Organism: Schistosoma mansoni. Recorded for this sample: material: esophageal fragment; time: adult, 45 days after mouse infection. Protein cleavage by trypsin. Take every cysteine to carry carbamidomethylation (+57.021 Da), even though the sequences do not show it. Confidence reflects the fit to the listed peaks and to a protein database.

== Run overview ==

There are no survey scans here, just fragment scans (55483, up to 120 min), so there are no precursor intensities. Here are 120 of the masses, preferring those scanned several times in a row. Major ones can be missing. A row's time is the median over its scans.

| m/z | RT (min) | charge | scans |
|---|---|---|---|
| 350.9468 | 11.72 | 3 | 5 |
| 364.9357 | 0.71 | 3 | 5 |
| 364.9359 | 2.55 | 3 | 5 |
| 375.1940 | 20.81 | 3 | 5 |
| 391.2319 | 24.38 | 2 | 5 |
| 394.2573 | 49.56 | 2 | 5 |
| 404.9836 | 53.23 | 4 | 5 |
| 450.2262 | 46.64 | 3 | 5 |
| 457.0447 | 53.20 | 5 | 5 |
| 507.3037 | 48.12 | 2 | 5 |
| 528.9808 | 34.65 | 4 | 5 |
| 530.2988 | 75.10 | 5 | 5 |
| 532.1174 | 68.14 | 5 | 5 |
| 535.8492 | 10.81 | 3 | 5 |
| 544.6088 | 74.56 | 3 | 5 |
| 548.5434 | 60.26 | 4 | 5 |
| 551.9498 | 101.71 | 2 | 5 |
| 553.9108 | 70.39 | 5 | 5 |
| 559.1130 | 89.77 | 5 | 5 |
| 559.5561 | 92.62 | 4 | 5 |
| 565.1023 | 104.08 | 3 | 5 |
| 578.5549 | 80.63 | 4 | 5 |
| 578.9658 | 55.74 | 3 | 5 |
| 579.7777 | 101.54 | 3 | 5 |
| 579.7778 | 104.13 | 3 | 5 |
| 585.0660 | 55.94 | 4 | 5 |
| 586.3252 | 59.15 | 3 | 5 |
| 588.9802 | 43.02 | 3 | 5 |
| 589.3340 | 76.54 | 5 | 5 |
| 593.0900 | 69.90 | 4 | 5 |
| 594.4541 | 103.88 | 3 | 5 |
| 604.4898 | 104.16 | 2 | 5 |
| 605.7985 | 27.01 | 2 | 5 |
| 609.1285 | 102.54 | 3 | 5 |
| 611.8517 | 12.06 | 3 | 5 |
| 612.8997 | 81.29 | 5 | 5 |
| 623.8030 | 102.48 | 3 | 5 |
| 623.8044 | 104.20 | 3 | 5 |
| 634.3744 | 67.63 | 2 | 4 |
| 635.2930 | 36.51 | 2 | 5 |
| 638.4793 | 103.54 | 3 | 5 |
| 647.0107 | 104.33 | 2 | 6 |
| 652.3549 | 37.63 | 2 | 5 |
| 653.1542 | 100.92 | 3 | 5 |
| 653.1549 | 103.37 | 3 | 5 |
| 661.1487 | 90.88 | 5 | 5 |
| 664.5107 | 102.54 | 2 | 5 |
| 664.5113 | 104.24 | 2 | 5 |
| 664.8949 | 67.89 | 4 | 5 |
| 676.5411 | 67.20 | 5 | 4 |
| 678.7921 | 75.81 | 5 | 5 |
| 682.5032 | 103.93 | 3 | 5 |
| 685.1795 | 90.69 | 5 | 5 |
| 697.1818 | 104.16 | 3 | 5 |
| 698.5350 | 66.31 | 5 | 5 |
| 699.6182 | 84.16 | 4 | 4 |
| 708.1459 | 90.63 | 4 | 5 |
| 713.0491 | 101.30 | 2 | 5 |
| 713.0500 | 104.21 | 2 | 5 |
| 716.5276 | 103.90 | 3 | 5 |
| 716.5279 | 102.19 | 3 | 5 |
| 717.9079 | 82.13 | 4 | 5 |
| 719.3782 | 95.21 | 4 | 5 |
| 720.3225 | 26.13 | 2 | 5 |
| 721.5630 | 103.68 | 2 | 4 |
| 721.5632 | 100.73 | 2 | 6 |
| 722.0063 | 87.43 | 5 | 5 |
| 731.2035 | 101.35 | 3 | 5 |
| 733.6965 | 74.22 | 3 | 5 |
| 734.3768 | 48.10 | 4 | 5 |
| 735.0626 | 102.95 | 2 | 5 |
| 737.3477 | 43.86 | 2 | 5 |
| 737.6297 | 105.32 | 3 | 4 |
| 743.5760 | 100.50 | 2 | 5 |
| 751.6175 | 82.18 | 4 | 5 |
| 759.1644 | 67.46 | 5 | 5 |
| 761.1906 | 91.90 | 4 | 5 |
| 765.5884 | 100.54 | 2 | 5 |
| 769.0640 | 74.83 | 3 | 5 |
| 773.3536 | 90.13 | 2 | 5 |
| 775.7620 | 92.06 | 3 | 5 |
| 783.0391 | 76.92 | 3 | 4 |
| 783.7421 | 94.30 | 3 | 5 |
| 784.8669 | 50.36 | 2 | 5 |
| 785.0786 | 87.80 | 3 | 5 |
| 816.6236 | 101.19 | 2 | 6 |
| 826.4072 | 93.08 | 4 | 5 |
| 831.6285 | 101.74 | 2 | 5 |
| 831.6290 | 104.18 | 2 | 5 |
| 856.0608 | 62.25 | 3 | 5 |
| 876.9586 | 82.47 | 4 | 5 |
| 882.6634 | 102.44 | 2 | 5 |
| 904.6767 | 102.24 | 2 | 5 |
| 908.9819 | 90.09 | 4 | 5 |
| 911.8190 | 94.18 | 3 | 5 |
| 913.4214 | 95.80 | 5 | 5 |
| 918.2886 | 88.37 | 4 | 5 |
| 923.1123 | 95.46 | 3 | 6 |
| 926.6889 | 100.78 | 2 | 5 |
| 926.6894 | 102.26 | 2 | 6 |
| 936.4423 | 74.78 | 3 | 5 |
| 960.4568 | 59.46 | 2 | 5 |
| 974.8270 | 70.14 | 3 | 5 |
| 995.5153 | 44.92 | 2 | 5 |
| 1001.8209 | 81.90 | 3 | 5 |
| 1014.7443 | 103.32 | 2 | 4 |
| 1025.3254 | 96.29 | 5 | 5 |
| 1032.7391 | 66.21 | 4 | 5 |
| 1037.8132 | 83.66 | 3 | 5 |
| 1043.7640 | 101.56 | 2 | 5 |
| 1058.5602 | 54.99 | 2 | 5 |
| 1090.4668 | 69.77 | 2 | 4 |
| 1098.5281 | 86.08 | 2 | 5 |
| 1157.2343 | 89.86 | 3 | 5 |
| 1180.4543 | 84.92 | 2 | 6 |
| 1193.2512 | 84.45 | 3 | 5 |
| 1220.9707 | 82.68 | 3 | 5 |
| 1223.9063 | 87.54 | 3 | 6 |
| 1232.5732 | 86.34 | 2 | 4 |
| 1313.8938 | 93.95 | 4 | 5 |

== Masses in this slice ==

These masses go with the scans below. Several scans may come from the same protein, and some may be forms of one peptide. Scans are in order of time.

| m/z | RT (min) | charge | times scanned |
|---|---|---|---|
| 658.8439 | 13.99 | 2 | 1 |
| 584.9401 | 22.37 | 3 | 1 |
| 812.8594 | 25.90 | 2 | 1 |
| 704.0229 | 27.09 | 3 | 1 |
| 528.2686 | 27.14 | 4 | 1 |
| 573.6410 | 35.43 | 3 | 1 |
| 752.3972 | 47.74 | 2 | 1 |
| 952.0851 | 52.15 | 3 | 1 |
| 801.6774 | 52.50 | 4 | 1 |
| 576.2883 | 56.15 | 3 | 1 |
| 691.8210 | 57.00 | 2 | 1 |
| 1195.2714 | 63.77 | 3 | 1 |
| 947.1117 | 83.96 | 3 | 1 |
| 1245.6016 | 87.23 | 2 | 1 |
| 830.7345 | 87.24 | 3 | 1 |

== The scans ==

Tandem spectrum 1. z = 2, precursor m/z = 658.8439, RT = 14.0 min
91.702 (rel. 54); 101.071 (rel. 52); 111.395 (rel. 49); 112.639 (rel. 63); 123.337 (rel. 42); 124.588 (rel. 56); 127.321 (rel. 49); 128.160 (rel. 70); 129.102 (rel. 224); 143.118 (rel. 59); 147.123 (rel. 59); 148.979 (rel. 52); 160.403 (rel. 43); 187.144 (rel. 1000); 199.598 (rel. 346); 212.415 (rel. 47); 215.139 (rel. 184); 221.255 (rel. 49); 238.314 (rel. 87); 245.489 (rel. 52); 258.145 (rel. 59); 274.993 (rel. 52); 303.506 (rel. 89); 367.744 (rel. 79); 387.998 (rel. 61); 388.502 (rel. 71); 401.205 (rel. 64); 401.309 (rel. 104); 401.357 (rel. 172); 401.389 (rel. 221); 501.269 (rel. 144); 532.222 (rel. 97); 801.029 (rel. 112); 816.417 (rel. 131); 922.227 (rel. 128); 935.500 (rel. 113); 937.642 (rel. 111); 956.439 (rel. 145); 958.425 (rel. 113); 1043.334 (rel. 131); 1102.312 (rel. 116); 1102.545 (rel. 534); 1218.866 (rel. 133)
Top candidate: TISDDRKPQEK [90%]
Peak assignments: 501.269 (y4), 1102.545 (y9), 215.139 (b2), 532.222 (b5), 816.417 (b7), 129.102 (y1-18), 258.145 (y2-18), 187.144 (a2), 101.071 (immonium Q)

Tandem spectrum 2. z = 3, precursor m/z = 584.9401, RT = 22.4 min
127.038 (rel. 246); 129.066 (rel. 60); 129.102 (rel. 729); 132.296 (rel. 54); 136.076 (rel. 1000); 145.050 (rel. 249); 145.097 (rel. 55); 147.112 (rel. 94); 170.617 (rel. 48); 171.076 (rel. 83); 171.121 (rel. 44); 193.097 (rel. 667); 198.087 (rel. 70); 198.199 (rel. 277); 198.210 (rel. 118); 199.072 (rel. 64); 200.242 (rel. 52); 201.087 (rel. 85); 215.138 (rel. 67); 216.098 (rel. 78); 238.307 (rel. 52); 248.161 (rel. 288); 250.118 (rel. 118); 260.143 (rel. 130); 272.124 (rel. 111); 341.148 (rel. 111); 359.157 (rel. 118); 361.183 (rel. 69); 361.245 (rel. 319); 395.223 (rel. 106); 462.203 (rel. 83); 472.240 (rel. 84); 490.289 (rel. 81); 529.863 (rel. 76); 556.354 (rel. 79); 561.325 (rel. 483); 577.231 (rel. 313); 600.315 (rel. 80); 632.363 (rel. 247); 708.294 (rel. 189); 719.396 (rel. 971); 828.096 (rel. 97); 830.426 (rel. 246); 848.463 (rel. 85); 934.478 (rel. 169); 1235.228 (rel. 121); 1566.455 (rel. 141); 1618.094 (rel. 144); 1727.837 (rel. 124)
Top candidate: KMSDDNQSQSAAEITK [99%]
Peak assignments: 147.112 (y1), 248.161 (y2), 361.245 (y3), 490.289 (y4), 561.325 (y5), 632.363 (y6), 719.396 (y7), 934.478 (y9), 260.143 (b2), 462.203 (b4), 577.231 (b5), 129.102 (y1-18), 830.426 (y8-17), 272.124 (int AAE), 359.157 (int SAAE)

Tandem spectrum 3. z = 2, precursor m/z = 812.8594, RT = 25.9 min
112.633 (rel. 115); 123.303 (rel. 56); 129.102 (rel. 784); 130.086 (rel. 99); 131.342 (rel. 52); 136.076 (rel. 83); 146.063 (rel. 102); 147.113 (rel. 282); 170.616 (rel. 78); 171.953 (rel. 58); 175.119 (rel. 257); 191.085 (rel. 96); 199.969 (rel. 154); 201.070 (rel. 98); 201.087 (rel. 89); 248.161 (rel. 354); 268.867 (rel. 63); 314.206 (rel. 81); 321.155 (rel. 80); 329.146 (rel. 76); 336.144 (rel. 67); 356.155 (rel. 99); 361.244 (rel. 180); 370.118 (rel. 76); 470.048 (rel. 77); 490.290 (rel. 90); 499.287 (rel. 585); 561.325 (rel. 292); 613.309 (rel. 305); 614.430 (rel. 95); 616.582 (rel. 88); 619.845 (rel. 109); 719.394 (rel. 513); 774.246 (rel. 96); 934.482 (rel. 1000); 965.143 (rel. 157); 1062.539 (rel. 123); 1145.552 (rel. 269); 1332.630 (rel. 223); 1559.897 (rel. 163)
Against scan 2, the neutral mass is about 128.09 Da lighter. Recurring here: scan 2's y1, y2, y3, y4, y5, y7 and y9.
Top candidate: MSDDNQSQSAAEITK [99%]
Peak assignments: 147.113 (y1), 248.161 (y2), 361.244 (y3), 490.290 (y4), 561.325 (y5), 719.394 (y7), 934.482 (y9), 1062.539 (y10), 129.102 (y1-18), 130.086 (y1-17), 201.070 (b2-18), 191.085 (a2), 201.087 (int AE)

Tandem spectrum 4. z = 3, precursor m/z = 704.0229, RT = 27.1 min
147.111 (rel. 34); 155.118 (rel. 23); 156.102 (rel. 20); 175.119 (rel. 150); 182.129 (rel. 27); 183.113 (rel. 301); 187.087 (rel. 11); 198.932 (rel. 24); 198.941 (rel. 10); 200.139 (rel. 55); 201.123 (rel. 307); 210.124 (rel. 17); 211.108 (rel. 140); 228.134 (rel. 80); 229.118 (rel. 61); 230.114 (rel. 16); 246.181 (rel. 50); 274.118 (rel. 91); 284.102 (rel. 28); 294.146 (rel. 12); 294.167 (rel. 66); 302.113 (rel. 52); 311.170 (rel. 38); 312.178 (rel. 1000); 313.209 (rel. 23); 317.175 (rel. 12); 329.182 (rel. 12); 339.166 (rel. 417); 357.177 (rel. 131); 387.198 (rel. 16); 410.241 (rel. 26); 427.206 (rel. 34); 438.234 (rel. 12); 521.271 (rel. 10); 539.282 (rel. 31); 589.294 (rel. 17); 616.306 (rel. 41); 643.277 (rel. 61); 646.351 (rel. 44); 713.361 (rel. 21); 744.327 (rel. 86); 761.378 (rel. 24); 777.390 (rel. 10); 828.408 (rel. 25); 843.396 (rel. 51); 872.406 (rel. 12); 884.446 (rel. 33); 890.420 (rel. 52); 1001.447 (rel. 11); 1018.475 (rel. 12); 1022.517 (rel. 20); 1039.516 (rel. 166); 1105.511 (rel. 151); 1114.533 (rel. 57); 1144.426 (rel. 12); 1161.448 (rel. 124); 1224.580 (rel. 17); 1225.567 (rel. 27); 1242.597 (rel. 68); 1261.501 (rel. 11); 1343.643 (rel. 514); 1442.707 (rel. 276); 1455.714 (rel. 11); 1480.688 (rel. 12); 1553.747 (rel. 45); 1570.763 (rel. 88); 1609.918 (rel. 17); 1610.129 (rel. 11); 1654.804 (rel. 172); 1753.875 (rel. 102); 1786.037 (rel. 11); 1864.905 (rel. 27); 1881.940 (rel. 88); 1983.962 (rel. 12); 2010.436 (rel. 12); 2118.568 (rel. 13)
Top candidate: EVQVTQTERPVVTSEDHR [99%]
Peak assignments: 175.119 (y1), 312.178 (y2), 427.206 (y3), 643.277 (y5), 744.327 (y6), 843.396 (y7), 1039.516 (y9), 713.361 (y12^2+), 777.390 (y13^2+), 1654.804 (y14), 1753.875 (y15), 1881.940 (y16), 229.118 (b2), 357.177 (b3), 294.167 (y2-18), 1864.905 (y16-17), 211.108 (b2-18), 339.166 (b3-18), 438.234 (b4-18), 539.282 (b5-18), 201.123 (a2), 329.182 (a3), 200.139 (int VQ-28), 228.134 (int VQ), 230.114 (int TQ), 387.198 (int TER)
Another precursor seems to contribute: DWSQEDERDVK, charge 2, m/z 703.81; its peaks: 147.111 (y1), 246.181 (y2), 302.113 (b2), 646.351 (y5), 761.378 (y6), 890.420 (y7), 1018.475 (y8), 1105.511 (y9), 1161.448 (b9)

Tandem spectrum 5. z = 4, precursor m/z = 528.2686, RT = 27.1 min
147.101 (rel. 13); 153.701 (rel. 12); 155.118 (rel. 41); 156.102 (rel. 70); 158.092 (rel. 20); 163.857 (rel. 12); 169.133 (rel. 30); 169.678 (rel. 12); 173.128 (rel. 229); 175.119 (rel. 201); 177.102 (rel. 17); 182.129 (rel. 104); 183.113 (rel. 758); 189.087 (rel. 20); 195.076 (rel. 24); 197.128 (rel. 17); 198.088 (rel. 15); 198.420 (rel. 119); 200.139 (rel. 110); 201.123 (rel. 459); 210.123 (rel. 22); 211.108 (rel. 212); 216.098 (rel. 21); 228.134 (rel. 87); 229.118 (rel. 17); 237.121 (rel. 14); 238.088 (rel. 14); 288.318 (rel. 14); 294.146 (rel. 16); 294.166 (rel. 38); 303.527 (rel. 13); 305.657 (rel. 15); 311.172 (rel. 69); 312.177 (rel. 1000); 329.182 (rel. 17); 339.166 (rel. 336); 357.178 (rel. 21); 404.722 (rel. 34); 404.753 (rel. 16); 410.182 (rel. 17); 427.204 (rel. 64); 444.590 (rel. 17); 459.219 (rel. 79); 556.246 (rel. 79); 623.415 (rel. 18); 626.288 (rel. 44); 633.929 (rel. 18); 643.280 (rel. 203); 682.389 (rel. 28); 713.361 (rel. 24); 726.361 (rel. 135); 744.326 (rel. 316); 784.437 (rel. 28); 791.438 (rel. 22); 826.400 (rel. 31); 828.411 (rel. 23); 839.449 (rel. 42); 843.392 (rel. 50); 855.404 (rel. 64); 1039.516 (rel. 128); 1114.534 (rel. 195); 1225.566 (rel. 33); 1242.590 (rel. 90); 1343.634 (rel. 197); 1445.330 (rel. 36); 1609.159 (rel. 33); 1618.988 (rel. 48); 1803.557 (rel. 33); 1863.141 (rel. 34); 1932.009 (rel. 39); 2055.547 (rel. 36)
The same neutral mass as scan 4, in a different charge state and at about the same time. The peaks in common include scan 4's y1, y2, y3, y5, y6, y7, y9 and y12^2+.
Top candidate: EVQVTQTERPVVTSEDHR [99%]
Peak assignments: 175.119 (y1), 312.177 (y2), 427.204 (y3), 556.246 (y4), 643.280 (y5), 744.326 (y6), 843.392 (y7), 1039.516 (y9), 713.361 (y12^2+), 229.118 (b2), 357.178 (b3), 158.092 (y1-17), 294.166 (y2-18), 410.182 (y3-17), 211.108 (b2-18), 339.166 (b3-18), 201.123 (a2), 329.182 (a3), 169.133 (int PV-28), 189.087 (int TS), 197.128 (int PV), 200.139 (int VQ-28), 228.134 (int VQ)

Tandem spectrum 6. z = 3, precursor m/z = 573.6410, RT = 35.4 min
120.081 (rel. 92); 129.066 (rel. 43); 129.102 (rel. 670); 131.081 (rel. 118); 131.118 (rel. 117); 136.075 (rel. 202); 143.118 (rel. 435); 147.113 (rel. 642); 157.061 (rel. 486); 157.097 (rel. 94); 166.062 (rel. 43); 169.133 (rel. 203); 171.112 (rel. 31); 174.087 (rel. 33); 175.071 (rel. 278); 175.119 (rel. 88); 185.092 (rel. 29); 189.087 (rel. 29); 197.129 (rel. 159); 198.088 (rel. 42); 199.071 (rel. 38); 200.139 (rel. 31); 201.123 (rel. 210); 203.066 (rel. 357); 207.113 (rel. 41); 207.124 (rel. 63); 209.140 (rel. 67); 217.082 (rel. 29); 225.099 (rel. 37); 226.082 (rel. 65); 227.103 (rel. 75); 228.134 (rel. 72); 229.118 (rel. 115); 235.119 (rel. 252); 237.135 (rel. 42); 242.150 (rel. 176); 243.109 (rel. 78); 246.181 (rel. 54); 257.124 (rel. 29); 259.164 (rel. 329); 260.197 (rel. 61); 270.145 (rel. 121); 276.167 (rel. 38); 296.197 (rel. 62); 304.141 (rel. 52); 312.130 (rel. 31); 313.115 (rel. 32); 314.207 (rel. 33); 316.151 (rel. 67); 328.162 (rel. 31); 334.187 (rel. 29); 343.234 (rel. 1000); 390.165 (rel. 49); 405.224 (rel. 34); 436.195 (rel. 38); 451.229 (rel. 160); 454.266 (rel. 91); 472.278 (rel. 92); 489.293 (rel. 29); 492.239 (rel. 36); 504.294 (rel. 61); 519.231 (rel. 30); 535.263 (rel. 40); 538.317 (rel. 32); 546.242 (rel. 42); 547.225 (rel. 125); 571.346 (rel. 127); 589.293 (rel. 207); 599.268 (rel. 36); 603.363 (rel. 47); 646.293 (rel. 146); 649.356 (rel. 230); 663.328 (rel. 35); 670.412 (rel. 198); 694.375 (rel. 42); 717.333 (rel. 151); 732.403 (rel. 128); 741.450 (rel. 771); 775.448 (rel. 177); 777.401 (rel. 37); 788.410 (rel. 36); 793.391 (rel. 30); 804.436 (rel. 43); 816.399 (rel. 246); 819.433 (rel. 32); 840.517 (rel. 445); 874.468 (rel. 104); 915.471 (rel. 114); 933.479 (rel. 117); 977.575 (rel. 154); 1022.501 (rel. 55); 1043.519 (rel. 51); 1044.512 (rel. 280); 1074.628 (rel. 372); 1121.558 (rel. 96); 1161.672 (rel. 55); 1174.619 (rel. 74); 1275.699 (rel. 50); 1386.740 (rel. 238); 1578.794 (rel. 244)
Top candidate: SDIQNSPHVAVVEPVK [99%]
Peak assignments: 147.113 (y1), 246.181 (y2), 343.234 (y3), 472.278 (y4), 571.346 (y5), 670.412 (y6), 741.450 (y7), 840.517 (y8), 977.575 (y9), 489.293 (y9^2+), 1074.628 (y10), 1161.672 (y11), 1275.699 (y12), 203.066 (b2), 316.151 (b3), 129.102 (y1-18), 454.266 (y4-18), 1386.740 (y13-17), 175.071 (a2), 334.187 (int PHV), 405.224 (int PHVA), 436.195 (int NSPH), 504.294 (int PHVAV), 603.363 (int PHVAVV)

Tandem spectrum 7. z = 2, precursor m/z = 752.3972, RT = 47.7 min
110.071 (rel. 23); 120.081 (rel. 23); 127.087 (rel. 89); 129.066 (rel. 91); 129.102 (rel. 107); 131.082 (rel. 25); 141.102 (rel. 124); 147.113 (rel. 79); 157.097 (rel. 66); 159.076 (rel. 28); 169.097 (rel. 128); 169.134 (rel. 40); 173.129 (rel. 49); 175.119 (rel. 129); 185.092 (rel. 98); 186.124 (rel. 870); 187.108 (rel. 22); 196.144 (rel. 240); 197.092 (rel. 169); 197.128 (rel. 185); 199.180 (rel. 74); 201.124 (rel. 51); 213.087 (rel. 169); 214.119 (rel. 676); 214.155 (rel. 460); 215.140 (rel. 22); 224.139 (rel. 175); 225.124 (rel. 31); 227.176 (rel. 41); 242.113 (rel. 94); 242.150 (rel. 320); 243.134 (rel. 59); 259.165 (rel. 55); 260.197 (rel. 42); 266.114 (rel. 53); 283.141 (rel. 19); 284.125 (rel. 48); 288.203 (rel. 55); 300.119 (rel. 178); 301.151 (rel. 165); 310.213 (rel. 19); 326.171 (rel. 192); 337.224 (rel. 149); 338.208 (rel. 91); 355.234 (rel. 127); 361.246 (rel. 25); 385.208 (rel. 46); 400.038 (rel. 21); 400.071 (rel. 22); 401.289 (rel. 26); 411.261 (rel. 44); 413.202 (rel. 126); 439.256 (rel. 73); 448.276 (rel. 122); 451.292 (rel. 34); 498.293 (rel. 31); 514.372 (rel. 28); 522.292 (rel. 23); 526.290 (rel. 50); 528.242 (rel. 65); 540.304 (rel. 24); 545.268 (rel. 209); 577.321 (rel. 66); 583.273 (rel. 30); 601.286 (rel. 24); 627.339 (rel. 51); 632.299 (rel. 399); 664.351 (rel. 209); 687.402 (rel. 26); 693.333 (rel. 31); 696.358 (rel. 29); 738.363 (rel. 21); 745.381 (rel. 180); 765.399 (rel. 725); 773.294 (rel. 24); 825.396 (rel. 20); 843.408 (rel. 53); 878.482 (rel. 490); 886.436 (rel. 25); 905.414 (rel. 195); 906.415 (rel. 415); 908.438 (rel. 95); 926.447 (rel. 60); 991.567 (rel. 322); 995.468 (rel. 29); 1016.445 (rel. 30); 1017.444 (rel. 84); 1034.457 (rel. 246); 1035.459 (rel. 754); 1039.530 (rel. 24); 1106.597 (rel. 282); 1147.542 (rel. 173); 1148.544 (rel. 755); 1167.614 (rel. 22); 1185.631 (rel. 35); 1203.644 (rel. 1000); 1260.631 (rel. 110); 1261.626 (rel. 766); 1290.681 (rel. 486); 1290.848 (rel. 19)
Top candidate: NVSPDLLTSESTIK [99%]
Peak assignments: 147.113 (y1), 260.197 (y2), 361.246 (y3), 448.276 (y4), 577.321 (y5), 664.351 (y6), 765.399 (y7), 878.482 (y8), 991.567 (y9), 1106.597 (y10), 1203.644 (y11), 1290.681 (y12), 214.119 (b2), 301.151 (b3), 129.102 (y1-18), 1185.631 (y11-18), 197.092 (b2-17), 283.141 (b3-18), 284.125 (b3-17), 186.124 (a2), 300.119 (int SPD), 326.171 (int PDL), 413.202 (int SPDL), 439.256 (int PDLL), 540.304 (int PDLLT), 627.339 (int PDLLTS)

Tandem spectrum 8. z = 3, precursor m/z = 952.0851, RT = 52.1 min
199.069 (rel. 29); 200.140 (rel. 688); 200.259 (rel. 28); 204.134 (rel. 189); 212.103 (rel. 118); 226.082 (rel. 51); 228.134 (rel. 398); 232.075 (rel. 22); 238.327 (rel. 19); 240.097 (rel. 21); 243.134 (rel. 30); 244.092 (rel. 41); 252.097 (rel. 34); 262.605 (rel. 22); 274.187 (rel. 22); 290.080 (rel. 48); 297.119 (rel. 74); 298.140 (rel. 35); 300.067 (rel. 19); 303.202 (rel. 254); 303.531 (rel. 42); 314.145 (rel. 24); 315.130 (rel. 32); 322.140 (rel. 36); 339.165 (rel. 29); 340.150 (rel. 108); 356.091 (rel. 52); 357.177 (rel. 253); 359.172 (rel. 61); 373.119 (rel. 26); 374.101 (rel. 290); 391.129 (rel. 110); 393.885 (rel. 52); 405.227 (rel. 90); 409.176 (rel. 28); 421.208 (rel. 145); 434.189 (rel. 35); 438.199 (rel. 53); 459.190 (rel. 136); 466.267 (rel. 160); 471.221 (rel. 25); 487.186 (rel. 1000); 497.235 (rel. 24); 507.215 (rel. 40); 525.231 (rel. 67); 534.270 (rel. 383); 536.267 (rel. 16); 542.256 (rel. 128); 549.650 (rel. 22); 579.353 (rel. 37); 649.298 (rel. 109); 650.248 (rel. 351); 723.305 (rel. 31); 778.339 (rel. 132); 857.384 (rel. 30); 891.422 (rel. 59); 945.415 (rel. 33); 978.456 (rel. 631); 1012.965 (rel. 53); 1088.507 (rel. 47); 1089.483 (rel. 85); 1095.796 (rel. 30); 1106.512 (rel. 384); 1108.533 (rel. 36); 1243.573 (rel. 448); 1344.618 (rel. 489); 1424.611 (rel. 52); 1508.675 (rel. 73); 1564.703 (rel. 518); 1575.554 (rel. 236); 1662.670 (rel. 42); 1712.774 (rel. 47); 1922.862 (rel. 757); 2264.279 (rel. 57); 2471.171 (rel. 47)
Top candidate: NLENACETPNFGYTHQSLEDEMVR [99%]
Peak assignments: 274.187 (y2), 405.227 (y3), 534.270 (y4), 649.298 (y5), 778.339 (y6), 891.422 (y7), 978.456 (y8), 1106.512 (y9), 1243.573 (y10), 1344.618 (y11), 1564.703 (y13), 1922.862 (y16), 228.134 (b2), 357.177 (b3), 471.221 (b4), 542.256 (b5), 1088.507 (y9-18), 1089.483 (y9-17), 339.165 (b3-18), 340.150 (b3-17), 525.231 (b5-17), 200.140 (a2), 212.103 (int PN), 226.082 (int EN-18), 232.075 (int AC), 243.134 (int LE), 244.092 (int EN), 290.080 (int CE), 297.119 (int ENA-18), 315.130 (int ENA), 322.140 (int GYT), 359.172 (int PNF), 373.119 (int CET-18), 391.129 (int CET)

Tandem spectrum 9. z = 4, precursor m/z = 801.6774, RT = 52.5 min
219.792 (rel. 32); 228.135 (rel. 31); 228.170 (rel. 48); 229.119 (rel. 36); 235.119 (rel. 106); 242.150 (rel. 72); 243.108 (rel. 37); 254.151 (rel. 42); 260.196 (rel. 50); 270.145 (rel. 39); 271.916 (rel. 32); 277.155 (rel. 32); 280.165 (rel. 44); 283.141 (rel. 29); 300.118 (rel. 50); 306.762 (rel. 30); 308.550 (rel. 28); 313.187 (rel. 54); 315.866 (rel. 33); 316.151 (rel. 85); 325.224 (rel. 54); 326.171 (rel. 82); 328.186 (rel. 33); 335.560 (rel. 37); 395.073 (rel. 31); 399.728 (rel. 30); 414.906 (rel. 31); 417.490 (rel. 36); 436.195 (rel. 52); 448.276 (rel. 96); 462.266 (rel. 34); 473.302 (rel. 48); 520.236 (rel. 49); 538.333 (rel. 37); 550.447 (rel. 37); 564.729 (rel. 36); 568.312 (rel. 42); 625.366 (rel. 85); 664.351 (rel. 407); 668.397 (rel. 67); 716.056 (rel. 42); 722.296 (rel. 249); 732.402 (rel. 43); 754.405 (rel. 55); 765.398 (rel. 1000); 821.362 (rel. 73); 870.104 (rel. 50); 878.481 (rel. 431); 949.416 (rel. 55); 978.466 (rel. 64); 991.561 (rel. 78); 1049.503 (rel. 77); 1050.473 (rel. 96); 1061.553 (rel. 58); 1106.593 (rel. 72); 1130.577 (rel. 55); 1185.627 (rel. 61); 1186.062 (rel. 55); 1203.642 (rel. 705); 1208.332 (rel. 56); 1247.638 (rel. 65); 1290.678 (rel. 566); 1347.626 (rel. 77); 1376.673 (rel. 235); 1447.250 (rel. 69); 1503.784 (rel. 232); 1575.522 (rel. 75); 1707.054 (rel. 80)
Relative to scan 7, this peptide measures about 1699.90 Da heavier. Recurring here: scan 7's y4, y6, y7, y8, y9, y10, y11 and y12.
Top candidate: SDIQNSPHVAVVEPVKNVSPDLLTSESTIK [99%]
Peak assignments: 260.196 (y2), 448.276 (y4), 664.351 (y6), 765.398 (y7), 878.481 (y8), 991.561 (y9), 1106.593 (y10), 1203.642 (y11), 1290.678 (y12), 1503.784 (y14), 316.151 (b3), 978.466 (b9), 1049.503 (b10), 1247.638 (b12), 1376.673 (b13), 1185.627 (y11-18), 228.170 (int VK), 229.119 (int DI), 235.119 (int PH), 242.150 (int IQ), 243.108 (int QN), 300.118 (int SPD), 325.224 (int PVK), 326.171 (int VEP), 328.186 (int VVE), 436.195 (int NSPH), 538.333 (int PVKNV), 625.366 (int PVKNVS)
Another precursor seems to contribute: LAQIEISQSSPSLTQVSDESER, charge 3, m/z 802.07; its peaks: 313.187 (b3), 520.236 (y4), 668.397 (b6), 722.296 (y6), 821.362 (y7), 949.416 (y8), 1050.473 (y9)

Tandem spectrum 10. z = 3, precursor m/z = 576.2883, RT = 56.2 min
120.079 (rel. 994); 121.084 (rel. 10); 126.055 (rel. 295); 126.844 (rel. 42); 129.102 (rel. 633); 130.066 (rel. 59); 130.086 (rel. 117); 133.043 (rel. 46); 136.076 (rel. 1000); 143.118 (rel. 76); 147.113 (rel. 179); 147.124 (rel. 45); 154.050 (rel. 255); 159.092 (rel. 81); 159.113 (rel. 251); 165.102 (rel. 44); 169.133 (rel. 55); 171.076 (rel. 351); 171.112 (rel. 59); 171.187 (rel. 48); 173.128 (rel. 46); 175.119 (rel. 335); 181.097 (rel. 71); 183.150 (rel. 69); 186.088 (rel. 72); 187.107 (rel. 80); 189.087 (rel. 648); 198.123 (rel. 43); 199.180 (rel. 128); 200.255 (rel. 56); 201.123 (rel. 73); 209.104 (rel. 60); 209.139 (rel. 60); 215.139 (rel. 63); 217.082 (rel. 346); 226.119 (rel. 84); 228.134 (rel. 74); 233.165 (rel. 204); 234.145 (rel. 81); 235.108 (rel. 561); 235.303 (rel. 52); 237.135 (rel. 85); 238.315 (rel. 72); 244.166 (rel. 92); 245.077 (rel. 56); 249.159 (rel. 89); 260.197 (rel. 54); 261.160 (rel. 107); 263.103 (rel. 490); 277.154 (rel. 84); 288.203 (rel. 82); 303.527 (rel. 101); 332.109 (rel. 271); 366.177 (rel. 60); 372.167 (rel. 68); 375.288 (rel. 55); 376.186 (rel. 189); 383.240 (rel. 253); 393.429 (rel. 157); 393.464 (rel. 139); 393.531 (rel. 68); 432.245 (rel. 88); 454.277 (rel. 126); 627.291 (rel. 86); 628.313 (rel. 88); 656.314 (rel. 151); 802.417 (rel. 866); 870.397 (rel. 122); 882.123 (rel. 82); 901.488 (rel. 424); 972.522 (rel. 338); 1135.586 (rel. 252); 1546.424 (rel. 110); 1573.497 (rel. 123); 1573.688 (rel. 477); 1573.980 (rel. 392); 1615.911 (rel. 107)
Top candidate: SEDFIYAVGQYAHVK [99%]
Peak assignments: 147.113 (y1), 383.240 (y3), 454.277 (y4), 802.417 (y7), 901.488 (y8), 972.522 (y9), 1135.586 (y10), 217.082 (b2), 332.109 (b3), 129.102 (y1-18), 130.086 (y1-17), 189.087 (a2), 143.118 (int AV-28), 171.112 (int AV), 186.088 (int GQ), 209.104 (int AH), 209.139 (int HV-28), 228.134 (int AVG), 233.165 (int FI-28), 235.108 (int YA), 237.135 (int HV), 245.077 (int ED), 249.159 (int IY-28), 261.160 (int FI), 263.103 (int DF), 277.154 (int IY), 372.167 (int YAH), 376.186 (int DFI), 120.079 (immonium F), 136.076 (immonium Y), 121.084 (immonium F isotope)

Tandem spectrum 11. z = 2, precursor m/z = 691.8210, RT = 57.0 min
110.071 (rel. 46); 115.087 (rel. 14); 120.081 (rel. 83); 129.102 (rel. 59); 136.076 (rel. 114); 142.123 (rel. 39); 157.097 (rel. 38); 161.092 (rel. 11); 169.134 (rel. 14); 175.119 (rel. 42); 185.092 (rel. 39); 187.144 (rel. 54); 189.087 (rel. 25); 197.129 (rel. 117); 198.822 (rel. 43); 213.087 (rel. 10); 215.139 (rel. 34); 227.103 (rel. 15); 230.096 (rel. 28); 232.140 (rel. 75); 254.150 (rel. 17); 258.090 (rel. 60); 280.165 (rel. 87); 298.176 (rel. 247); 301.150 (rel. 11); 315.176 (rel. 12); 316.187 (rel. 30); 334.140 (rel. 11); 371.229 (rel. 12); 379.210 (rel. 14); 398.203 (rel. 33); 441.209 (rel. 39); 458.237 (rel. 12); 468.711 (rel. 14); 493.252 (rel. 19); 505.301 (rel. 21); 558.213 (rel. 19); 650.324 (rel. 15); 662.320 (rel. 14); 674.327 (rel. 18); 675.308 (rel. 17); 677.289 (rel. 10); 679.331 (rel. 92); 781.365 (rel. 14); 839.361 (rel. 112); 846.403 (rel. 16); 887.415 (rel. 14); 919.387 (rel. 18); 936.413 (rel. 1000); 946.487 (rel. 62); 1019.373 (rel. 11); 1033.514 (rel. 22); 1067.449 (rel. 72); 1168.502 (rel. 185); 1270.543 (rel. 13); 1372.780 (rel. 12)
Top candidate: ITTMPCWNFGR [99%]
Peak assignments: 175.119 (y1), 232.140 (y2), 379.210 (y3), 493.252 (y4), 679.331 (y5), 839.361 (y6), 936.413 (y7), 468.711 (y7^2+), 1067.449 (y8), 1168.502 (y9), 215.139 (b2), 316.187 (b3), 919.387 (y7-17), 197.129 (b2-18), 298.176 (b3-18), 187.144 (a2), 230.096 (int PC-28), 258.090 (int PC), 558.213 (int PCWN), 120.081 (immonium F)

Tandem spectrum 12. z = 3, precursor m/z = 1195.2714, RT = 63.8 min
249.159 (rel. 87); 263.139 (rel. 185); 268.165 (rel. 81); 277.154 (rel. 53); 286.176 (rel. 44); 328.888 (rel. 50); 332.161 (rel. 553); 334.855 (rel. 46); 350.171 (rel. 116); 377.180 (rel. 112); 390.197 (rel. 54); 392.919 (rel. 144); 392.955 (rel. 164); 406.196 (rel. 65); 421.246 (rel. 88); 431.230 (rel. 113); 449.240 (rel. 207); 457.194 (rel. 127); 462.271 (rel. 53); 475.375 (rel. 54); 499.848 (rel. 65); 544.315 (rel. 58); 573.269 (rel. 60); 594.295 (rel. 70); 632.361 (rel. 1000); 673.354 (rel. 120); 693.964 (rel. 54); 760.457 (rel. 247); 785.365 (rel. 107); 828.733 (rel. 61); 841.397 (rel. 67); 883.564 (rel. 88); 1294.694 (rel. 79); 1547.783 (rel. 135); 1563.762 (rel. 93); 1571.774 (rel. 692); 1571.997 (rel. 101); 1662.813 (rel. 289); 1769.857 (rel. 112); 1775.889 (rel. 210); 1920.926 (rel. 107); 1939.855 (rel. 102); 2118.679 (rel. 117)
Top candidate: YSVVYIEVAPTEETNILDSTDQENLKPSTISK [60%]; alternatively something else [40%]
Peak assignments: 632.361 (y6), 760.457 (y7), 1547.783 (y14), 1662.813 (y15), 1775.889 (y16), 350.171 (b3), 449.240 (b4), 332.161 (b3-18), 431.230 (b4-18), 594.295 (b5-18), 1563.762 (b14-18), 421.246 (a4), 249.159 (int YI-28), 263.139 (int VY), 268.165 (int VAP), 277.154 (int YI), 286.176 (int SVV), 406.196 (int YIE), 457.194 (int PTEE)

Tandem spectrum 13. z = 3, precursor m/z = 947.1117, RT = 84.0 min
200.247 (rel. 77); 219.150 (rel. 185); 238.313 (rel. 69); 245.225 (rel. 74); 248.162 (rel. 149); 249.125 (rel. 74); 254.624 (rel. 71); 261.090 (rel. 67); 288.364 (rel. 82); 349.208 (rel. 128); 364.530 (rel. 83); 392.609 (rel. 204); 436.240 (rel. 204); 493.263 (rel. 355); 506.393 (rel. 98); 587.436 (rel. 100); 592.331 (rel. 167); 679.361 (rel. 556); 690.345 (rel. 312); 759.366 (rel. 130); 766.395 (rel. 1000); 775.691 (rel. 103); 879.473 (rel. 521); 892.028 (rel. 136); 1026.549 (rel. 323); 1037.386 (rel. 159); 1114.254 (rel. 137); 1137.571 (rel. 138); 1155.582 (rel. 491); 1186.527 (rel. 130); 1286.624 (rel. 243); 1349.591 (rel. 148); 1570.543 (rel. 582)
Top candidate: FVGTDGISPNSEYWMEFLSSVGSTTK [90%]
Peak assignments: 248.162 (y2), 349.208 (y3), 436.240 (y4), 493.263 (y5), 592.331 (y6), 679.361 (y7), 766.395 (y8), 879.473 (y9), 1026.549 (y10), 1155.582 (y11), 1286.624 (y12), 690.345 (b7), 1137.571 (y11-18), 759.366 (b8-18), 1186.527 (b12-18), 1349.591 (b13-18), 219.150 (a2), 261.090 (int ME)

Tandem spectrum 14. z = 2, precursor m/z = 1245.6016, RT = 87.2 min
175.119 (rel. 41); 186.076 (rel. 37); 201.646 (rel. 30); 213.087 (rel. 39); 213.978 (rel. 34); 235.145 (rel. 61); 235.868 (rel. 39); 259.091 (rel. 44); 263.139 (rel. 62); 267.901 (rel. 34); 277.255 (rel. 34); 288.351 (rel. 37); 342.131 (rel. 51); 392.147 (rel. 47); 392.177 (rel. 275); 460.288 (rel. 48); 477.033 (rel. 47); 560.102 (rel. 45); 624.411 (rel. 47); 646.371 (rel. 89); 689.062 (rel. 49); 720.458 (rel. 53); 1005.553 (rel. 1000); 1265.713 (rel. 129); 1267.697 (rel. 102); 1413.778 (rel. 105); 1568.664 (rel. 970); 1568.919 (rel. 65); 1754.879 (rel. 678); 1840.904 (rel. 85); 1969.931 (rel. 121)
Top candidate: YVEEESPDEFFIPYVWSVVR [90%]
Peak assignments: 175.119 (y1), 460.288 (y4), 646.371 (y5), 1005.553 (y8), 1265.713 (y10), 1840.904 (y15), 1969.931 (y16), 263.139 (b2), 392.177 (b3), 235.145 (a2), 213.087 (int PD), 259.091 (int EE), 342.131 (int PDE), 392.147 (int DEF)

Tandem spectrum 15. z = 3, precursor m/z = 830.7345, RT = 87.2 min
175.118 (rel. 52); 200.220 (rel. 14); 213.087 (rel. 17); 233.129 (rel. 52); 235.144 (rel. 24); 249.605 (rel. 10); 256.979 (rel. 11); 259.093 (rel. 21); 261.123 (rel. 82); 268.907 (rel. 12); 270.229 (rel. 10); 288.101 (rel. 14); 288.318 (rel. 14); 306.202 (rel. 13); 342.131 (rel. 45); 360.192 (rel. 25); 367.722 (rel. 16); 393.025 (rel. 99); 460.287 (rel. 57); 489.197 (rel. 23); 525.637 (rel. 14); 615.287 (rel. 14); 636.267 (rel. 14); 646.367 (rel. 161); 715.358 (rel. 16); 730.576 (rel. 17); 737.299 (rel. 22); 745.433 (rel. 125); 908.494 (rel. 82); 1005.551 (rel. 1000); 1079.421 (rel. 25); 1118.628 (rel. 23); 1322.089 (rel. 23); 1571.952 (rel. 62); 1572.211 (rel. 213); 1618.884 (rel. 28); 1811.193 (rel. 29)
Same neutral mass as scan 14, in a different charge state and at about the same time. The peaks in common include that scan's y1, y4, y5 and y8.
Top candidate: YVEEESPDEFFIPYVWSVVR [90%]
Peak assignments: 175.118 (y1), 460.287 (y4), 646.367 (y5), 745.433 (y6), 908.494 (y7), 1005.551 (y8), 1118.628 (y9), 737.299 (b6), 235.144 (a2), 213.087 (int PD), 233.129 (int PY-28), 259.093 (int EE), 261.123 (int PY), 342.131 (int PDE), 360.192 (int PYV), 489.197 (int PDEF), 636.267 (int PDEFF)

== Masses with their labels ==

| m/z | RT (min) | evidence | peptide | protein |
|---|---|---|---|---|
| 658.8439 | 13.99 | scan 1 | TISDDRKPQEK | Desmoplakin SH3 domain-containing protein (A0A5K4F4W9) |
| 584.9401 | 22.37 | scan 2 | KMSDDNQSQSAAEITK | Dymeclin (A0A3Q0KI24) |
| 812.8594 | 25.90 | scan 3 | MSDDNQSQSAAEITK | Dymeclin (A0A3Q0KI24) |
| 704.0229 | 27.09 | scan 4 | EVQVTQTERPVVTSEDHR | Desmoplakin SH3 domain-containing protein (A0A5K4F4W9) |
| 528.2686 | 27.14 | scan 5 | EVQVTQTERPVVTSEDHR | Desmoplakin SH3 domain-containing protein (A0A5K4F4W9) |
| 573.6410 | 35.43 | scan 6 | SDIQNSPHVAVVEPVK | Dymeclin (A0A3Q0KI24) |
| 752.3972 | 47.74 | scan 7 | NVSPDLLTSESTIK | Dymeclin (A0A3Q0KI24) |
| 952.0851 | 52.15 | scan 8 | NLENACETPNFGYTHQSLEDEMVR | a variant or close relative of Desmoplakin SH3 domain-containing protein (A0A5K4F4W9) |
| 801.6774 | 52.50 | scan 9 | SDIQNSPHVAVVEPVKNVSPDLLTSESTIK | Dymeclin (A0A3Q0KI24) |
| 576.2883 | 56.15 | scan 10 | SEDFIYAVGQYAHVK | Desmoplakin SH3 domain-containing protein (A0A5K4F4W9) |
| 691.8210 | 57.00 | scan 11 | ITTMPCWNFGR | Desmoplakin SH3 domain-containing protein (A0A5K4F4W9) |
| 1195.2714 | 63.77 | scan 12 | YSVVYIEVAPTEETNILDSTDQENLKPSTISK (uncertain) | Desmoplakin SH3 domain-containing protein (A0A5K4F4W9), if the peptide is right |
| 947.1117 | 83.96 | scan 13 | FVGTDGISPNSEYWMEFLSSVGSTTK | Dymeclin (A0A3Q0KI24) |
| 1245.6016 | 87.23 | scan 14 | YVEEESPDEFFIPYVWSVVR | Dymeclin (A0A3Q0KI24) |
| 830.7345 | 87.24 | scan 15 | YVEEESPDEFFIPYVWSVVR | Dymeclin (A0A3Q0KI24) |

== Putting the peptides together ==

- Scans 1, 4, 5, 8, 10 and 11: 5 peptides of Desmoplakin SH3 domain-containing protein (A0A5K4F4W9) or of its close relatives. Scan 12 may belong here too.
- Scans 2, 3, 6, 7, 9, 13, 14 and 15: 7 peptides of Dymeclin (A0A3Q0KI24). These scans cover residues 20-45, 266-295, 575-590 and 717-736 of its 787 residues.